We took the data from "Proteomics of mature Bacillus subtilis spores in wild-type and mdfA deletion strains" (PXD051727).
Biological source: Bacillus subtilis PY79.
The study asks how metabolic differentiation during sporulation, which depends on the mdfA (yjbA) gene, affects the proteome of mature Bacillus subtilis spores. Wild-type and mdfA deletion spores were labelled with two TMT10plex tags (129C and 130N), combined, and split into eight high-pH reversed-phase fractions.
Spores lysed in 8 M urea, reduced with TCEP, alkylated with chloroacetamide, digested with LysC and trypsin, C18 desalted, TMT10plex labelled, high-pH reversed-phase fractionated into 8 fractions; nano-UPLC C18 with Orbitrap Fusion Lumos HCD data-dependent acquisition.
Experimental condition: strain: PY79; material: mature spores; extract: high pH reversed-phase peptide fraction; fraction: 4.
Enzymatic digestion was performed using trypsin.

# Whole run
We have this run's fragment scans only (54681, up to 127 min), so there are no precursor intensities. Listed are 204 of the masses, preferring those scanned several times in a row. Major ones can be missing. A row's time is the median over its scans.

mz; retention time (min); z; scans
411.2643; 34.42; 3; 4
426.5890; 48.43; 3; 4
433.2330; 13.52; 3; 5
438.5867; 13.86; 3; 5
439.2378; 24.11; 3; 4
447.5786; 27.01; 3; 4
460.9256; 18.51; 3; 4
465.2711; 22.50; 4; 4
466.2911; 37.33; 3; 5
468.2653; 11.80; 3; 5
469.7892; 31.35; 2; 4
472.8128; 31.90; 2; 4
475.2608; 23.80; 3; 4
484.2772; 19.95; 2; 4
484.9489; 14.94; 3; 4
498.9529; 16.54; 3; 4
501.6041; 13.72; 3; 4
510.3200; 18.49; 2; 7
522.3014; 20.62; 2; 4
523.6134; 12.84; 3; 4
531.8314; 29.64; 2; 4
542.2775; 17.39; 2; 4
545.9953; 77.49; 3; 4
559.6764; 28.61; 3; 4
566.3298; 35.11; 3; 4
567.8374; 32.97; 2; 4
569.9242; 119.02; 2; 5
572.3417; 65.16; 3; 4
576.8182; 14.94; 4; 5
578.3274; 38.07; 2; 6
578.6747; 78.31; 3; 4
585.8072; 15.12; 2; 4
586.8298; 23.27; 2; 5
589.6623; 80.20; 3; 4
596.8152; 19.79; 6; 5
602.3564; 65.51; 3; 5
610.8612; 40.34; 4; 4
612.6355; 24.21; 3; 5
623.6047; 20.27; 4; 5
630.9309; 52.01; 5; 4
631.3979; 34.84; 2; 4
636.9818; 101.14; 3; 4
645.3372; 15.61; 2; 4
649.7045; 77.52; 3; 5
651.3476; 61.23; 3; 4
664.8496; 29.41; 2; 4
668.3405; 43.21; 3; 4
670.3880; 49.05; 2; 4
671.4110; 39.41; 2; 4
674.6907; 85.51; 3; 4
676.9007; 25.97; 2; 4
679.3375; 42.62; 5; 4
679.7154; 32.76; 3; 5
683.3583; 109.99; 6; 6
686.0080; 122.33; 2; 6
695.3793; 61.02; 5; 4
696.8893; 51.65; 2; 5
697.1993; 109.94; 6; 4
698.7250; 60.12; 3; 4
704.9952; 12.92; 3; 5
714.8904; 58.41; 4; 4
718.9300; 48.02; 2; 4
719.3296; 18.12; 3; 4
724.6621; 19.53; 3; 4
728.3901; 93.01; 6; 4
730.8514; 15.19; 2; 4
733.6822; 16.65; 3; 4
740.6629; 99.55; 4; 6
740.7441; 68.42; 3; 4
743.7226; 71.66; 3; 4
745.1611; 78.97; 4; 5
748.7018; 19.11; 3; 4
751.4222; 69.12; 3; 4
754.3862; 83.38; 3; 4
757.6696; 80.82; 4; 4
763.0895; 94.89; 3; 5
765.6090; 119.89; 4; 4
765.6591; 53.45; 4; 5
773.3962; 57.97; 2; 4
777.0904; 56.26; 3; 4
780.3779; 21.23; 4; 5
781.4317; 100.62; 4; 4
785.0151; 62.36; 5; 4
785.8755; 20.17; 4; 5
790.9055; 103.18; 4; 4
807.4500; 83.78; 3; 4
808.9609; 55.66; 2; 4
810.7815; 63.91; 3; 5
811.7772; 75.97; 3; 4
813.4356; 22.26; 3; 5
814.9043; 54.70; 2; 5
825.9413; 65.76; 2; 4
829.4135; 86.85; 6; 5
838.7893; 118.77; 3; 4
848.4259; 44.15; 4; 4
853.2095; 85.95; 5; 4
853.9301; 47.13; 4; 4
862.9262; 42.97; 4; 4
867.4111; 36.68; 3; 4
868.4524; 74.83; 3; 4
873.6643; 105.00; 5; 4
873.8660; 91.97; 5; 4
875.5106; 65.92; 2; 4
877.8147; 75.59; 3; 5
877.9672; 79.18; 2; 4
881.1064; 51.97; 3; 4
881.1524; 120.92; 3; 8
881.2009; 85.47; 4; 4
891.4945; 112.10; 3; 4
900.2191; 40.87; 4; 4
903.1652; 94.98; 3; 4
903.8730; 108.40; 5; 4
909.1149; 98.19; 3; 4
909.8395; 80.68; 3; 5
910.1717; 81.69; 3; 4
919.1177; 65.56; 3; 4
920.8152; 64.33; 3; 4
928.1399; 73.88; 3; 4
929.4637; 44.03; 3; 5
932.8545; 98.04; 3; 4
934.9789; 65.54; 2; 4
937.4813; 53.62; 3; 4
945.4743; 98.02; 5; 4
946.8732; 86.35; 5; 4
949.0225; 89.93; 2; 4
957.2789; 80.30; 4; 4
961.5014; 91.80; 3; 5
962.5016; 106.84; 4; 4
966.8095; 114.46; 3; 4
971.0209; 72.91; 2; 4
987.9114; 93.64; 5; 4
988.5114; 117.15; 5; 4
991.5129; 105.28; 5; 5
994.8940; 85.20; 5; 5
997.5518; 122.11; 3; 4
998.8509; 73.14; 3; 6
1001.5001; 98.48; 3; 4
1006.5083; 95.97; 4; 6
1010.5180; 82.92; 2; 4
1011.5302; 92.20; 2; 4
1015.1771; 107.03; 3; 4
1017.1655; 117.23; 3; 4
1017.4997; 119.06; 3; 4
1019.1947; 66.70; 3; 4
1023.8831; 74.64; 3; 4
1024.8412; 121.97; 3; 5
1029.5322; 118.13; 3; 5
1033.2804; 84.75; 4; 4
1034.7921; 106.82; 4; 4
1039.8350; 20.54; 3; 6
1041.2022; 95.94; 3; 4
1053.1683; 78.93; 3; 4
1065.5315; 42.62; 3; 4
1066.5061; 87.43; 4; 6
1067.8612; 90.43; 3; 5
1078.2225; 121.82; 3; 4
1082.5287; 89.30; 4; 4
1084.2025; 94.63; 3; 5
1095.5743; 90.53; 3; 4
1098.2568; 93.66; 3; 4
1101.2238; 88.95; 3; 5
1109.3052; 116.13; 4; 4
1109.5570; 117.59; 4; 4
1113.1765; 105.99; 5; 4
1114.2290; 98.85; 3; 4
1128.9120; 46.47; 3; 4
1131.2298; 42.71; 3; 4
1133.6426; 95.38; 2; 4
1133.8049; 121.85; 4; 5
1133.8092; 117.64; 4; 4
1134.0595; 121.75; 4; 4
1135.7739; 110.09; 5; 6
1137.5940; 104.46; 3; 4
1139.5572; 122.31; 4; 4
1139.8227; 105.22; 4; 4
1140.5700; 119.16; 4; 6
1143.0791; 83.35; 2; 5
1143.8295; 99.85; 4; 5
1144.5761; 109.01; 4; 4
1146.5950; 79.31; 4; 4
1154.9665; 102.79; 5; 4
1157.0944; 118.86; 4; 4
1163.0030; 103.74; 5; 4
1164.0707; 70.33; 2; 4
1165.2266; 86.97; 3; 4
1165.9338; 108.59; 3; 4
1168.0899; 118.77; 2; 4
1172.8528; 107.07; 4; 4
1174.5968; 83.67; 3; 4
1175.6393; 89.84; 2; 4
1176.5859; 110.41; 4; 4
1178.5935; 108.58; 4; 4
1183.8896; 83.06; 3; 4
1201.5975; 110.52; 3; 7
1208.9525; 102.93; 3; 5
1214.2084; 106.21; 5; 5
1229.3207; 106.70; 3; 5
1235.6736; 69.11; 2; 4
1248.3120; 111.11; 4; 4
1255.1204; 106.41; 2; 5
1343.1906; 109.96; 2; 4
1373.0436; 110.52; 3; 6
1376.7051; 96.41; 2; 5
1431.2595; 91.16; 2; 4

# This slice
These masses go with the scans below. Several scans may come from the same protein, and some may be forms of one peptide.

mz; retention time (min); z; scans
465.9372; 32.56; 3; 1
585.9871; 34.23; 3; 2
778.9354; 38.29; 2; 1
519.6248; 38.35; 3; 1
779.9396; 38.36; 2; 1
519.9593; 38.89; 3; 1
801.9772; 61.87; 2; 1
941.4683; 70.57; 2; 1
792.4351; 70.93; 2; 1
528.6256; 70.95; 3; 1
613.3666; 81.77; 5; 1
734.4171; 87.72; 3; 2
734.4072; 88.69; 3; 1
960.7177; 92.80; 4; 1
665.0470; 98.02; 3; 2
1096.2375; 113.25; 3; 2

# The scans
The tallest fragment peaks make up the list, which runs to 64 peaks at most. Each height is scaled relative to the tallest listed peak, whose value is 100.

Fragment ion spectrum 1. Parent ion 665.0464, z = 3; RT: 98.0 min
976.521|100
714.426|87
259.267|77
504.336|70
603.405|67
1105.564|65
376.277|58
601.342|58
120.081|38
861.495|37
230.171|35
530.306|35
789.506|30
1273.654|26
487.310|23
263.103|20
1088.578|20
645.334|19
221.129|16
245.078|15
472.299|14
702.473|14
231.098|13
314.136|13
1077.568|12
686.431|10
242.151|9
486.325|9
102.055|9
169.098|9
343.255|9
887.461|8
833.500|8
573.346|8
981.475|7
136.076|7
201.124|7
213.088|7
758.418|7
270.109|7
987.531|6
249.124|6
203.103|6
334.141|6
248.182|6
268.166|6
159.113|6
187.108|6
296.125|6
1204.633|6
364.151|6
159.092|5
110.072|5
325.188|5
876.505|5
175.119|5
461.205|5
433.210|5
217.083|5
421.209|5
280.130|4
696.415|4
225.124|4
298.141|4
Proposed sequence: (tmt)-LEELFDEVSVVQK(tmt)
P(correct): 0.99
Also possible: none close
From: Uncharacterized protein YbxB (ybxB, P37872)
Assignments: 102.055: Imm-E | 120.081: Imm-F | 159.113: internal VS-28 | 169.098: internal VS-18 | 187.108: internal VS | 217.083: internal DE-28 | 230.171: intact tag | 245.078: internal DE | 263.103: internal FD | 343.255: b1 | 376.277: y1 | 472.299: b2 | 486.325: y2-18 | 487.310: y2-17 | 504.336: y2 | 573.346: a3 | 601.342: b3 | 603.405: y3 | 686.431: a4 | 696.415: b4-18 | 702.473: y4 | 714.426: b4 | 789.506: y5 | 833.500: a5 | 861.495: b5 | 976.521: b6 | 1077.568: a7 | 1105.564: b7 | 1204.633: b8 | 1273.654: b9-18

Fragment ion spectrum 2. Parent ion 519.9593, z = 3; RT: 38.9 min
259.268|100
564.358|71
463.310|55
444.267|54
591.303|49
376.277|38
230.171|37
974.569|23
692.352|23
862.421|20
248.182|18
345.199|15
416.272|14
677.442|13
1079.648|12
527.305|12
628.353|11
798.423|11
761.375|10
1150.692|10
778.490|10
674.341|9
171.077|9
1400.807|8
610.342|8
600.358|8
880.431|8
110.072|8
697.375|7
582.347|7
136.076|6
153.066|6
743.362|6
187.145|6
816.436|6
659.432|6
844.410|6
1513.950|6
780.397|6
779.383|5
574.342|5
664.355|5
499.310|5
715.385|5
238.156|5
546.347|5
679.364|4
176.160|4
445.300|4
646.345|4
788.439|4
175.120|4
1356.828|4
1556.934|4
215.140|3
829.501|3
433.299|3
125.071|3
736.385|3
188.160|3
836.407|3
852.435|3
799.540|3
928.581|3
Proposed sequence: (tmt)-DVM(ox)TSTLTSK(tmt) picked at isotope +1
P(correct): 0.99
Also possible: none close
From: Phosphate acyltransferase (plsX, P71018)
Assignments: 187.145: internal TL-28 | 215.140: internal TL | 230.171: intact tag | 345.199: b1 | 376.277: y1 | 416.272: a2 | 444.267: b2 | 445.300: y2-18 | 463.310: y2 | 527.305: b3-64 | 546.347: y3-18 | 564.358: y3 | 591.303: b3 | 628.353: b4-64 | 659.432: y4-18 | 664.355: a4 | 674.341: b4-18 | 677.442: y4 | 692.352: b4 | 715.385: b5-64 | 761.375: b5-18 | 778.490: y5 | 779.383: b5 | 816.436: b6-64 | 852.435: a6 | 862.421: b6-18 | 880.431: b6

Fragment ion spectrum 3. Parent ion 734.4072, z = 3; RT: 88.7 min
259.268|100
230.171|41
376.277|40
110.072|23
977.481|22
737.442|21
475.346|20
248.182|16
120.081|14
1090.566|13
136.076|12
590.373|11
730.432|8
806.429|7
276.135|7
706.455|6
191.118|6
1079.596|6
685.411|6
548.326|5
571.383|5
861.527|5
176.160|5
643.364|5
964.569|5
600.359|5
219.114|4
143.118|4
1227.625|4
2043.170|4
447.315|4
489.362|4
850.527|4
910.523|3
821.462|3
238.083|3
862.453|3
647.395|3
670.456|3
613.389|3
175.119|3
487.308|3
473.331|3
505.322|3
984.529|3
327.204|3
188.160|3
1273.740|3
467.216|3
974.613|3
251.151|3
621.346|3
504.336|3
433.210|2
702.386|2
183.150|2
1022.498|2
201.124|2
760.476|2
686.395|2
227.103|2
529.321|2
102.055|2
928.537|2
Proposed sequence: (tmt)-GIEAFDDLHITLVGDK(tmt)
P(correct): 0.90
Also possible: none close
From: Phosphate acyltransferase (plsX, P71018)
Assignments: 102.055: Imm-E | 110.072: Imm-H | 120.081: Imm-F | 230.171: intact tag | 376.277: y1 | 529.321: b3 | 548.326: y3 | 600.359: b4 | 647.395: y4 | 760.476: y5 | 861.527: y6 | 862.453: b6 | 974.613: y7 | 977.481: b7 | 1090.566: b8 | 1227.625: b9

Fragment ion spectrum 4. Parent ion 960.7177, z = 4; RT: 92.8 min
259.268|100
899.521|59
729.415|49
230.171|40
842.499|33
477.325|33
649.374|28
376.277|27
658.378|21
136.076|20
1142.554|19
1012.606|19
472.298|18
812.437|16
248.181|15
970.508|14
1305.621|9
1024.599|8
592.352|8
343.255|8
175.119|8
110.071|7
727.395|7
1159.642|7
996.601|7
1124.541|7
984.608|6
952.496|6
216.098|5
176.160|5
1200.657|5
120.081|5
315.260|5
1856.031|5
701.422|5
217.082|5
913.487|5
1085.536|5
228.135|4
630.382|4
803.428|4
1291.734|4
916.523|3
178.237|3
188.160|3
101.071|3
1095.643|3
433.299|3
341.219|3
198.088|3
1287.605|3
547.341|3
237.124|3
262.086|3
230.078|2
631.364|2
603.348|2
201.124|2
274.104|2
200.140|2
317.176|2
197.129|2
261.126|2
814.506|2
Proposed sequence: unidentified

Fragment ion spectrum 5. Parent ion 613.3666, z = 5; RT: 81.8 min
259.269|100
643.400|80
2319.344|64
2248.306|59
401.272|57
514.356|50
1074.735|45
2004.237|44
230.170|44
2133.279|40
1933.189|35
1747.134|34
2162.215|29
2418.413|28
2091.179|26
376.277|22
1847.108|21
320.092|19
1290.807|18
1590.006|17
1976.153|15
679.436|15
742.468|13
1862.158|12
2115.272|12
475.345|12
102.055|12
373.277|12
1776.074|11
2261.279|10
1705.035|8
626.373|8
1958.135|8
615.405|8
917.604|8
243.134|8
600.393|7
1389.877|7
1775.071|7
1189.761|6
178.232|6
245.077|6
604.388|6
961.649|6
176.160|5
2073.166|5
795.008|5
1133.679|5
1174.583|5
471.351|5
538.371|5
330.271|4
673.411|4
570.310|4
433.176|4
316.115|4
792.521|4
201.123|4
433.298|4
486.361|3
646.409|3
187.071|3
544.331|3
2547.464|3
Proposed sequence: no confident match

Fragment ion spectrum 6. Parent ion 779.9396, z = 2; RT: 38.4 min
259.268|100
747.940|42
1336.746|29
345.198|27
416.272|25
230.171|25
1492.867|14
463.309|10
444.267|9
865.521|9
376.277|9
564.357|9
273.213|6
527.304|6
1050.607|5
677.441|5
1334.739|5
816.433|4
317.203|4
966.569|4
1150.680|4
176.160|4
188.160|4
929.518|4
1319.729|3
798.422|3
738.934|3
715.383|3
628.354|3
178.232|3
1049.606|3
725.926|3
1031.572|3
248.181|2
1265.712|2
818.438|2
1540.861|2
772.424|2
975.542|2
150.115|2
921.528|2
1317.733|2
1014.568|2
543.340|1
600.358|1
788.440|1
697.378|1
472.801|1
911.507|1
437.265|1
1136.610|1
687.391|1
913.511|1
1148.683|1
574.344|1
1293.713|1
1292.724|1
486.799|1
Proposed sequence: (tmt)-DVM(ox)TSTLTSK(tmt) picked at isotope +2
P(correct): 0.99
Also possible: none close
From: Phosphate acyltransferase (plsX, P71018)
Assignments: 230.171: intact tag | 317.203: a1 | 345.198: b1 | 376.277: y1 | 416.272: a2 | 444.267: b2 | 463.309: y2 | 527.304: b3-64 | 564.357: y3 | 628.354: b4-64 | 677.441: y4 | 715.383: b5-64 | 816.433: b6-64 | 865.521: y6 | 929.518: b7-64 | 966.569: y7 | 1049.606: y8-64 | 1050.607: y8-64 M+1 | 1148.683: y9-64

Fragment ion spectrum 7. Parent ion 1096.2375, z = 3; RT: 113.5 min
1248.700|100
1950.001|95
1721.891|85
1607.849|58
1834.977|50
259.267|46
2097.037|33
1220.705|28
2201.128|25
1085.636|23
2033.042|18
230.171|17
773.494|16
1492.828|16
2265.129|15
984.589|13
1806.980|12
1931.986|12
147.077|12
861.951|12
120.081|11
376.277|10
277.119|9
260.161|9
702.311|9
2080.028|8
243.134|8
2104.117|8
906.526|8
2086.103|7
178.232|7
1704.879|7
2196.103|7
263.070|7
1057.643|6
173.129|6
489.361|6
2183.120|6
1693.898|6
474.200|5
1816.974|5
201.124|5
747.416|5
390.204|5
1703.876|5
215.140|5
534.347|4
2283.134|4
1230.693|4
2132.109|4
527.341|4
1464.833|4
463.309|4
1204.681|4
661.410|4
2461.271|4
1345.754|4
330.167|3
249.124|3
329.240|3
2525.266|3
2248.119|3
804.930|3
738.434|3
Proposed sequence: (tmt)-GEK(tmt)PNTYPFDNIDM(ox)VSIEIFELLQ
P(correct): 0.99
Also possible: none close
From: Uncharacterized protein YkuJ (ykuJ, O34588)
Assignments: 120.081: Imm-F | 147.077: y1 | 173.129: internal SI-28 | 201.124: internal SI | 230.171: intact tag | 243.134: y2-17 | 249.124: internal FE-28 | 260.161: y2 | 263.070: internal DM(ox) | 277.119: internal FE | 330.167: internal SIE | 390.204: internal EIF | 474.200: internal PFDN | 702.311: internal PFDNID | 773.494: b3 | 984.589: b5 | 1057.643: a6 | 1085.636: b6 | 1220.705: a7 | 1230.693: b7-18 | 1248.700: b7 | 1345.754: b8 | 1464.833: a9 | 1492.828: b9 | 1607.849: b10 | 1693.898: a11 | 1703.876: b11-18 | 1704.879: b11-17 | 1721.891: b11 | 1806.980: a12 | 1816.974: b12-18 | 1834.977: b12 | 1931.986: b13-18 | 1950.001: b13 | 2033.042: b14-64 | 2080.028: b14-17 | 2097.037: b14 | 2132.109: b15-64 | 2196.103: b15 | 2265.129: b16-18 | 2283.134: b16 | 2461.271: b18-64 | 2525.266: b18

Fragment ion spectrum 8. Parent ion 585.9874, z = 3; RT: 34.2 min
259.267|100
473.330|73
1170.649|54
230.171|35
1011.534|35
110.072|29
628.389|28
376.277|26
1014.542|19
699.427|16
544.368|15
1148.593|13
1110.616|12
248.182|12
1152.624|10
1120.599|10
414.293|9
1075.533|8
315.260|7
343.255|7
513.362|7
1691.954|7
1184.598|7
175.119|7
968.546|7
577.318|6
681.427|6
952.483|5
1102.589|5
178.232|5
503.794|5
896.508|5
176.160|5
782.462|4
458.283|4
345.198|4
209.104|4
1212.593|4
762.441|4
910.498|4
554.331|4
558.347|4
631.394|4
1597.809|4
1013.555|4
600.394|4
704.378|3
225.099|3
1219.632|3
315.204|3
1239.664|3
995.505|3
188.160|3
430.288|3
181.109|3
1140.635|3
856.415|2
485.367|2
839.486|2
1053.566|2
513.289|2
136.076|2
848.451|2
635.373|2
Proposed sequence: (tmt)-IAVDAM(ox)GGDHAPK(tmt)
P(correct): 0.99
Also possible: none close
From: Phosphate acyltransferase (plsX, P71018)
Assignments: 110.072: Imm-H | 230.171: intact tag | 315.260: a1 | 343.255: b1 | 376.277: y1 | 414.293: b2 | 473.330: y2 | 485.367: a3 | 513.362: b3 | 544.368: y3 | 600.394: a4 | 628.389: b4 | 681.427: y4 | 699.427: b5 | 782.462: b6-64 | 839.486: b7-64 | 896.508: b8-64 | 910.498: y7 | 1011.534: b9-64 | 1075.533: b9 | 1148.593: b10-64 | 1184.598: a10 | 1212.593: b10 | 1219.632: b11-64

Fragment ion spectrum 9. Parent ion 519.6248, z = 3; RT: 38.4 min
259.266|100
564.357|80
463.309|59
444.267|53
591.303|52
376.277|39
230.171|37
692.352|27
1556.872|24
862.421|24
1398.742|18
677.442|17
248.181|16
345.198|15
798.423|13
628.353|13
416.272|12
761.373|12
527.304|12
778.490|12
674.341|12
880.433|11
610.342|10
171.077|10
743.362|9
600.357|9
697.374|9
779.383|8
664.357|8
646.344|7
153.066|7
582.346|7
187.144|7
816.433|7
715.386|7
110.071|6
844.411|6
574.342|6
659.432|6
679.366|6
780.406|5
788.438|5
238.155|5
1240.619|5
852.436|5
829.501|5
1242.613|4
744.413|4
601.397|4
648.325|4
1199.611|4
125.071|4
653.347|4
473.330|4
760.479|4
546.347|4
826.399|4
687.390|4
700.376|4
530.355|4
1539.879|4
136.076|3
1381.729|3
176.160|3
Proposed sequence: (tmt)-DVM(ox)TSTLTSK(tmt)
P(correct): 0.99
Also possible: none close
From: Phosphate acyltransferase (plsX, P71018)
Assignments: 230.171: intact tag | 345.198: b1 | 376.277: y1 | 416.272: a2 | 444.267: b2 | 463.309: y2 | 527.304: b3-64 | 546.347: y3-18 | 564.357: y3 | 591.303: b3 | 628.353: b4-64 | 659.432: y4-18 | 664.357: a4 | 674.341: b4-18 | 677.442: y4 | 692.352: b4 | 715.386: b5-64 | 760.479: y5-18 | 761.373: b5-18 | 778.490: y5 | 779.383: b5 | 816.433: b6-64 | 852.436: a6 | 862.421: b6-18 | 880.433: b6 | 1556.872: precursor

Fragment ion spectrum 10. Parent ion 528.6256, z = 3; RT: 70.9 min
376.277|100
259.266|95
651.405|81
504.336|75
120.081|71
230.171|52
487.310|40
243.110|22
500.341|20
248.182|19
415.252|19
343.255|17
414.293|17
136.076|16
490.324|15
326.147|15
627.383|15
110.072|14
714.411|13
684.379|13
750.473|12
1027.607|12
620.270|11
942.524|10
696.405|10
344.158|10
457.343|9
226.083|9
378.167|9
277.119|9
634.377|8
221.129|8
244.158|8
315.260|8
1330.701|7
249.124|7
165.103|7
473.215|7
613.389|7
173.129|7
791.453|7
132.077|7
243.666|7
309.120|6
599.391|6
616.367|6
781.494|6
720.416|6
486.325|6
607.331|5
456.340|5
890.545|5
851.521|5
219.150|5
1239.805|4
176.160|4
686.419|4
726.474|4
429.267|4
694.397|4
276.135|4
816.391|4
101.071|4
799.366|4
Proposed sequence: NQTFELTVFQK(tmt)
P(correct): 0.99
Also possible: none close
From: Uncharacterized protein YkuJ (ykuJ, O34588)
Assignments: 101.071: Imm-Q | 120.081: Imm-F | 221.129: internal TF-28 | 226.083: b2-17 | 230.171: intact tag | 243.110: b2 | 244.158: y2-17^2 | 249.124: internal TF | 276.135: internal FQ | 277.119: internal FE | 326.147: b3-18 | 344.158: b3 | 376.277: y1 | 378.167: internal TFE | 473.215: b4-18 | 486.325: y2-18 | 487.310: y2-17 | 504.336: y2 | 620.270: b5 | 634.377: y3-17 | 651.405: y3 | 750.473: y4 | 816.391: b7-18 | 851.521: y5

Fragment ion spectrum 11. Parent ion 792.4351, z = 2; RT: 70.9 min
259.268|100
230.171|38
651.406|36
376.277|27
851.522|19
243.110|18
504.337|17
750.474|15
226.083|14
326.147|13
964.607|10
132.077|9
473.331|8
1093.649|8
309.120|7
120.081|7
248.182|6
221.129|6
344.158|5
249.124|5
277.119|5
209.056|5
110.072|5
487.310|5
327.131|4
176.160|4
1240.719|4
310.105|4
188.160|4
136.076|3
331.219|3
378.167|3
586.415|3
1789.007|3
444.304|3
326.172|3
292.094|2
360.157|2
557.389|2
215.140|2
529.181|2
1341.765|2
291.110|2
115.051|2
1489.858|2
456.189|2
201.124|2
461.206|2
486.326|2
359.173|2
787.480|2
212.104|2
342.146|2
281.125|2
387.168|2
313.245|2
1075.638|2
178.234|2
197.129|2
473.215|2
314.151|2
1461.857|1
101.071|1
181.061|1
The same neutral mass as scan 10, in a different charge state and at about the same time. Shared peaks include that scan's b2, b3, y1, y2, y3, y4 and y5.
Proposed sequence: NQTFELTVFQK(tmt)
P(correct): 0.99
Also possible: none close
From: Uncharacterized protein YkuJ (ykuJ, O34588)
Assignments: 101.071: Imm-Q | 120.081: Imm-F | 197.129: internal LT-18 | 201.124: internal TV | 215.140: internal LT | 221.129: internal TF-28 | 226.083: b2-17 | 230.171: intact tag | 243.110: b2 | 249.124: internal TF | 277.119: internal FE | 326.147: b3-18 | 327.131: b3-17 | 344.158: b3 | 360.157: internal TFE-18 | 376.277: y1 | 378.167: internal TFE | 473.215: b4-18 | 486.326: y2-18 | 487.310: y2-17 | 504.337: y2 | 651.406: y3 | 750.474: y4 | 851.522: y5 | 964.607: y6 | 1075.638: y7-18 | 1093.649: y7 | 1240.719: y8 | 1341.765: y9

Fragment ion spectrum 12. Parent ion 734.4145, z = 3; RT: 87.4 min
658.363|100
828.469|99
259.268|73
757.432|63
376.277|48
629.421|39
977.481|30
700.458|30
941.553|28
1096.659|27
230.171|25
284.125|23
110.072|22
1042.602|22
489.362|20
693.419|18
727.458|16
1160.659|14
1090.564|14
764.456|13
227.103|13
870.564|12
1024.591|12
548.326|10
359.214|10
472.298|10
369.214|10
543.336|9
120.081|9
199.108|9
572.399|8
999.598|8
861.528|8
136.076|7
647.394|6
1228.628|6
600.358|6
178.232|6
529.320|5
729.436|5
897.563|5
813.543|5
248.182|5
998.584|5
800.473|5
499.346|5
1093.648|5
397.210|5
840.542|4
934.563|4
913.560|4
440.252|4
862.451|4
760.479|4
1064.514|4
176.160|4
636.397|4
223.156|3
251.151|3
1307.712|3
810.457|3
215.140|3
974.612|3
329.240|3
Same precursor as scan 3. Recurring here: scan 3's b7, b8, y1, y3, y4, y5, y6 and y7.
Proposed sequence: (tmt)-GIEAFDDLHITLVGDK(tmt)
P(correct): 0.99
Also possible: none close
From: Phosphate acyltransferase (plsX, P71018)
Assignments: 110.072: Imm-H | 120.081: Imm-F | 230.171: intact tag | 376.277: y1 | 529.320: b3 | 548.326: y3 | 600.358: b4 | 647.394: y4 | 760.479: y5 | 861.528: y6 | 862.451: b6 | 974.612: y7 | 977.481: b7 | 1090.564: b8
Probable co-eluting peptide: (tmt)-ELADVALTPEGLAGM(ox)IK(tmt) (3+, m/z 734.76): 472.298: b2 | 489.362: y2 | 543.336: b3 | 636.397: y3 | 658.363: b4 | 693.419: y4 | 757.432: b5 | 764.456: y5 | 828.469: b6 | 934.563: y7 | 941.553: b7 | 1042.602: b8 | 1160.659: y9

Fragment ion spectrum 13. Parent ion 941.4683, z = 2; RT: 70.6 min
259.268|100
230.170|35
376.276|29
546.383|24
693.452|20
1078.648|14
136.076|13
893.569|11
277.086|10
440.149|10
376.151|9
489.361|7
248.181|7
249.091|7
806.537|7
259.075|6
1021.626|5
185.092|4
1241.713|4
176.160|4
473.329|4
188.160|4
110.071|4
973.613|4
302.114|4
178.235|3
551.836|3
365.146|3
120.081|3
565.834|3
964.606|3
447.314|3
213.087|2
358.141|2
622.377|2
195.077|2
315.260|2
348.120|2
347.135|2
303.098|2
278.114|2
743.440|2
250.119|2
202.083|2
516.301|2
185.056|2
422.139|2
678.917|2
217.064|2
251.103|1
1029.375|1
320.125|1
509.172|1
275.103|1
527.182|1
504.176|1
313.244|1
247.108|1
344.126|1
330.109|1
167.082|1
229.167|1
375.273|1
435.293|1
Proposed sequence: M(ox)EYSNYGGASLFGLK(tmt)
P(correct): 0.99
Also possible: none close
From: Phosphate acyltransferase (plsX, P71018)
Assignments: 120.081: Imm-F | 136.076: Imm-Y | 202.083: internal SN | 213.087: b2-64 | 230.170: intact tag | 249.091: a2 | 250.119: internal NY-28 | 251.103: internal YS | 259.075: b2-18 | 277.086: b2 | 278.114: internal NY | 347.135: internal YSN-18 | 365.146: internal YSN | 376.151: b3-64 | 376.276: y1 | 422.139: b3-18 | 440.149: b3 | 489.361: y2 | 509.172: b4-18 | 527.182: b4 | 546.383: y3 | 693.452: y4 | 806.537: y5 | 893.569: y6 | 964.606: y7 | 1021.626: y8 | 1078.648: y9 | 1241.713: y10

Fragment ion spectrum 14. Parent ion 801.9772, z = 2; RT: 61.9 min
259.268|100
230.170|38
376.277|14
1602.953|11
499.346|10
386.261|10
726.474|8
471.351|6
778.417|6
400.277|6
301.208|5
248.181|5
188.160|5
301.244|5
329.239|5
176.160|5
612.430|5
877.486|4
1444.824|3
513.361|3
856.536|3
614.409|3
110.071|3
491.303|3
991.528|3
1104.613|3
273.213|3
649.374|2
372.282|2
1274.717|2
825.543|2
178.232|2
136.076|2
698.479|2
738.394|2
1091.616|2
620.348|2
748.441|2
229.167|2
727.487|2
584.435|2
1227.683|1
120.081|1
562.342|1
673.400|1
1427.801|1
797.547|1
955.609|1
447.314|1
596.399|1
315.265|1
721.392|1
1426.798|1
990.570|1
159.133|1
Proposed sequence: (tmt)-VGLLNVGTEDK(tmt)
P(correct): 0.99
Also possible: none close
From: Phosphate acyltransferase (plsX, P71018)
Assignments: 230.170: intact tag | 301.244: a1 | 329.239: b1 | 376.277: y1 | 386.261: b2 | 471.351: a3 | 491.303: y2 | 499.346: b3 | 584.435: a4 | 612.430: b4 | 620.348: y3 | 698.479: a5 | 721.392: y4 | 726.474: b5 | 778.417: y5 | 797.547: a6 | 825.543: b6 | 877.486: y6 | 991.528: y7 | 1104.613: y8 | 1227.683: b10 | 1274.717: y10 | 1602.953: precursor

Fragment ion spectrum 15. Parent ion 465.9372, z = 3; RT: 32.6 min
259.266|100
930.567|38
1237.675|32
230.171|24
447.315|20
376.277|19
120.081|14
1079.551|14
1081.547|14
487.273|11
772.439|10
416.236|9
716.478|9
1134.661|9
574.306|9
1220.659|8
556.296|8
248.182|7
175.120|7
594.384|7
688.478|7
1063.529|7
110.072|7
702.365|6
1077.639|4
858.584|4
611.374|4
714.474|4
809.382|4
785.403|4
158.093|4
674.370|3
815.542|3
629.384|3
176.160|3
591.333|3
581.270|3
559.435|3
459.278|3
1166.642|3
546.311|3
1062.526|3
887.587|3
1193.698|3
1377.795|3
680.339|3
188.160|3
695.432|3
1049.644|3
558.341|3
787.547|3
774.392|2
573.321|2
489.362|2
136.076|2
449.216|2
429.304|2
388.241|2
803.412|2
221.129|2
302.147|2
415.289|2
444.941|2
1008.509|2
Proposed sequence: (tmt)-K(tmt)EVDFGSR
P(correct): 0.99
Also possible: none close
From: Uncharacterized protein YbxB (ybxB, P37872)
Assignments: 120.081: Imm-F | 158.093: y1-17 | 175.120: y1 | 230.171: intact tag | 302.147: y3-17 | 449.216: y4-17 | 559.435: a1 | 581.270: y5 | 680.339: y6 | 688.478: a2 | 716.478: b2 | 787.547: a3 | 809.382: y7 | 815.542: b3 | 930.567: b4 | 1049.644: a5 | 1077.639: b5 | 1134.661: b6

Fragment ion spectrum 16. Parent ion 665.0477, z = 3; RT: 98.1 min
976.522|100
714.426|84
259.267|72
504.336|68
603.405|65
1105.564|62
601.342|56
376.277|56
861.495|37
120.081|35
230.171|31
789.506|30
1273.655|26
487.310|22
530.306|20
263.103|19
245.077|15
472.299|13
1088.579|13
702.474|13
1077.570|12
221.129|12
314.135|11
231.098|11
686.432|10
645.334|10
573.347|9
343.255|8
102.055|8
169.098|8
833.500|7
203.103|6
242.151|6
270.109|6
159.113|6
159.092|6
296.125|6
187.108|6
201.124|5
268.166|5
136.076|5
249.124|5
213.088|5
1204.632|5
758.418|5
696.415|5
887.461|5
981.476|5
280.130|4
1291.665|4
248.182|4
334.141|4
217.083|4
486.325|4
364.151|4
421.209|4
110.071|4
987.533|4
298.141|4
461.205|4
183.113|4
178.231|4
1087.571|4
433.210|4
Same precursor as scan 1 and at about the same time. Shared peaks include that scan's b6, b7, b8, y1, y2, y3, y4 and y5.
Proposed sequence: (tmt)-LEELFDEVSVVQK(tmt)
P(correct): 0.99
Also possible: none close
From: Uncharacterized protein YbxB (ybxB, P37872)
Assignments: 102.055: Imm-E | 120.081: Imm-F | 159.113: internal VS-28 | 169.098: internal VS-18 | 187.108: internal VS | 217.083: internal DE-28 | 230.171: intact tag | 245.077: internal DE | 263.103: internal FD | 343.255: b1 | 376.277: y1 | 472.299: b2 | 486.325: y2-18 | 487.310: y2-17 | 504.336: y2 | 573.347: a3 | 601.342: b3 | 603.405: y3 | 686.432: a4 | 696.415: b4-18 | 702.474: y4 | 714.426: b4 | 789.506: y5 | 833.500: a5 | 861.495: b5 | 976.522: b6 | 1077.570: a7 | 1105.564: b7 | 1204.632: b8 | 1273.655: b9-18 | 1291.665: b9

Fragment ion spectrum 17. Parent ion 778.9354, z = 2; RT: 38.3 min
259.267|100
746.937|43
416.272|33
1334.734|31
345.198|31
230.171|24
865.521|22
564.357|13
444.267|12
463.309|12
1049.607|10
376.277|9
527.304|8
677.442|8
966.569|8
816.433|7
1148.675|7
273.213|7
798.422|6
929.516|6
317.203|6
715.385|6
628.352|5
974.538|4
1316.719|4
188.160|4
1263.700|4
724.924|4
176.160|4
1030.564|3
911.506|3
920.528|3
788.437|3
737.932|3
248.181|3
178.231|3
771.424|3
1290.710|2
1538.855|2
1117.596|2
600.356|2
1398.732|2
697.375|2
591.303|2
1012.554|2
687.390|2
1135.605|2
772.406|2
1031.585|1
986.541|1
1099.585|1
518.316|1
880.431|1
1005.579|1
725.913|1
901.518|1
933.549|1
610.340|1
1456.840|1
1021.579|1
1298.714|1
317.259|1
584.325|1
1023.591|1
Same neutral mass as scan 9, at another charge and at about the same time. Recurring here: scan 9's b1, b2, b3, b6, y1, y2, y3 and y4.
Proposed sequence: (tmt)-DVM(ox)TSTLTSK(tmt)
P(correct): 0.99
Also possible: none close
From: Phosphate acyltransferase (plsX, P71018)
Assignments: 230.171: intact tag | 317.203: a1 | 345.198: b1 | 376.277: y1 | 416.272: a2 | 444.267: b2 | 463.309: y2 | 527.304: b3-64 | 564.357: y3 | 591.303: b3 | 628.352: b4-64 | 677.442: y4 | 715.385: b5-64 | 746.937: precursor-64^2 | 816.433: b6-64 | 865.521: y6 | 880.431: b6 | 929.516: b7-64 | 966.569: y7 | 1030.564: b8-64 | 1049.607: y8-64 | 1117.596: b9-64 | 1148.675: y9-64

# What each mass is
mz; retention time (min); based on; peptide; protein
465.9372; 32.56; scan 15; (tmt)-K(tmt)EVDFGSR; ybxB
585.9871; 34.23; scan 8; (tmt)-IAVDAM(ox)GGDHAPK(tmt); plsX
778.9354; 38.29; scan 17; (tmt)-DVM(ox)TSTLTSK(tmt); plsX
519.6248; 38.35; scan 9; (tmt)-DVM(ox)TSTLTSK(tmt); plsX
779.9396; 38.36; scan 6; (tmt)-DVM(ox)TSTLTSK(tmt) picked at isotope +2; plsX
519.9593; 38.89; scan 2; (tmt)-DVM(ox)TSTLTSK(tmt) picked at isotope +1; plsX
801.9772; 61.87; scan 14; (tmt)-VGLLNVGTEDK(tmt); plsX
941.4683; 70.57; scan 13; M(ox)EYSNYGGASLFGLK(tmt); plsX
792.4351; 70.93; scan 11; NQTFELTVFQK(tmt); ykuJ
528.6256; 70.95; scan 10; NQTFELTVFQK(tmt); ykuJ
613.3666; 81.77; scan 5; unassigned; -
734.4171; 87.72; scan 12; (tmt)-GIEAFDDLHITLVGDK(tmt); plsX
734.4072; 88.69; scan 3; (tmt)-GIEAFDDLHITLVGDK(tmt); plsX
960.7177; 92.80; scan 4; unassigned; -
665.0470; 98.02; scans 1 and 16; (tmt)-LEELFDEVSVVQK(tmt); ybxB
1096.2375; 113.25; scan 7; (tmt)-GEK(tmt)PNTYPFDNIDM(ox)VSIEIFELLQ; ykuJ

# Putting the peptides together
- Scans 1, 15 and 16: 2 peptides of Uncharacterized protein YbxB (ybxB, P37872). These scans cover residues 40-47 and 177-189 of its 201 residues.
- Scans 2, 3, 6, 8, 9, 12, 13, 14 and 17: 5 peptides of Phosphate acyltransferase (plsX, P71018). These scans cover residues 3-15, 24-39, 173-183, 248-257 and 274-288 of its 333 residues.
- Scans 7, 10 and 11: 2 peptides of Uncharacterized protein YkuJ (ykuJ, O34588). These scans cover residues 45-79 of its 79 residues.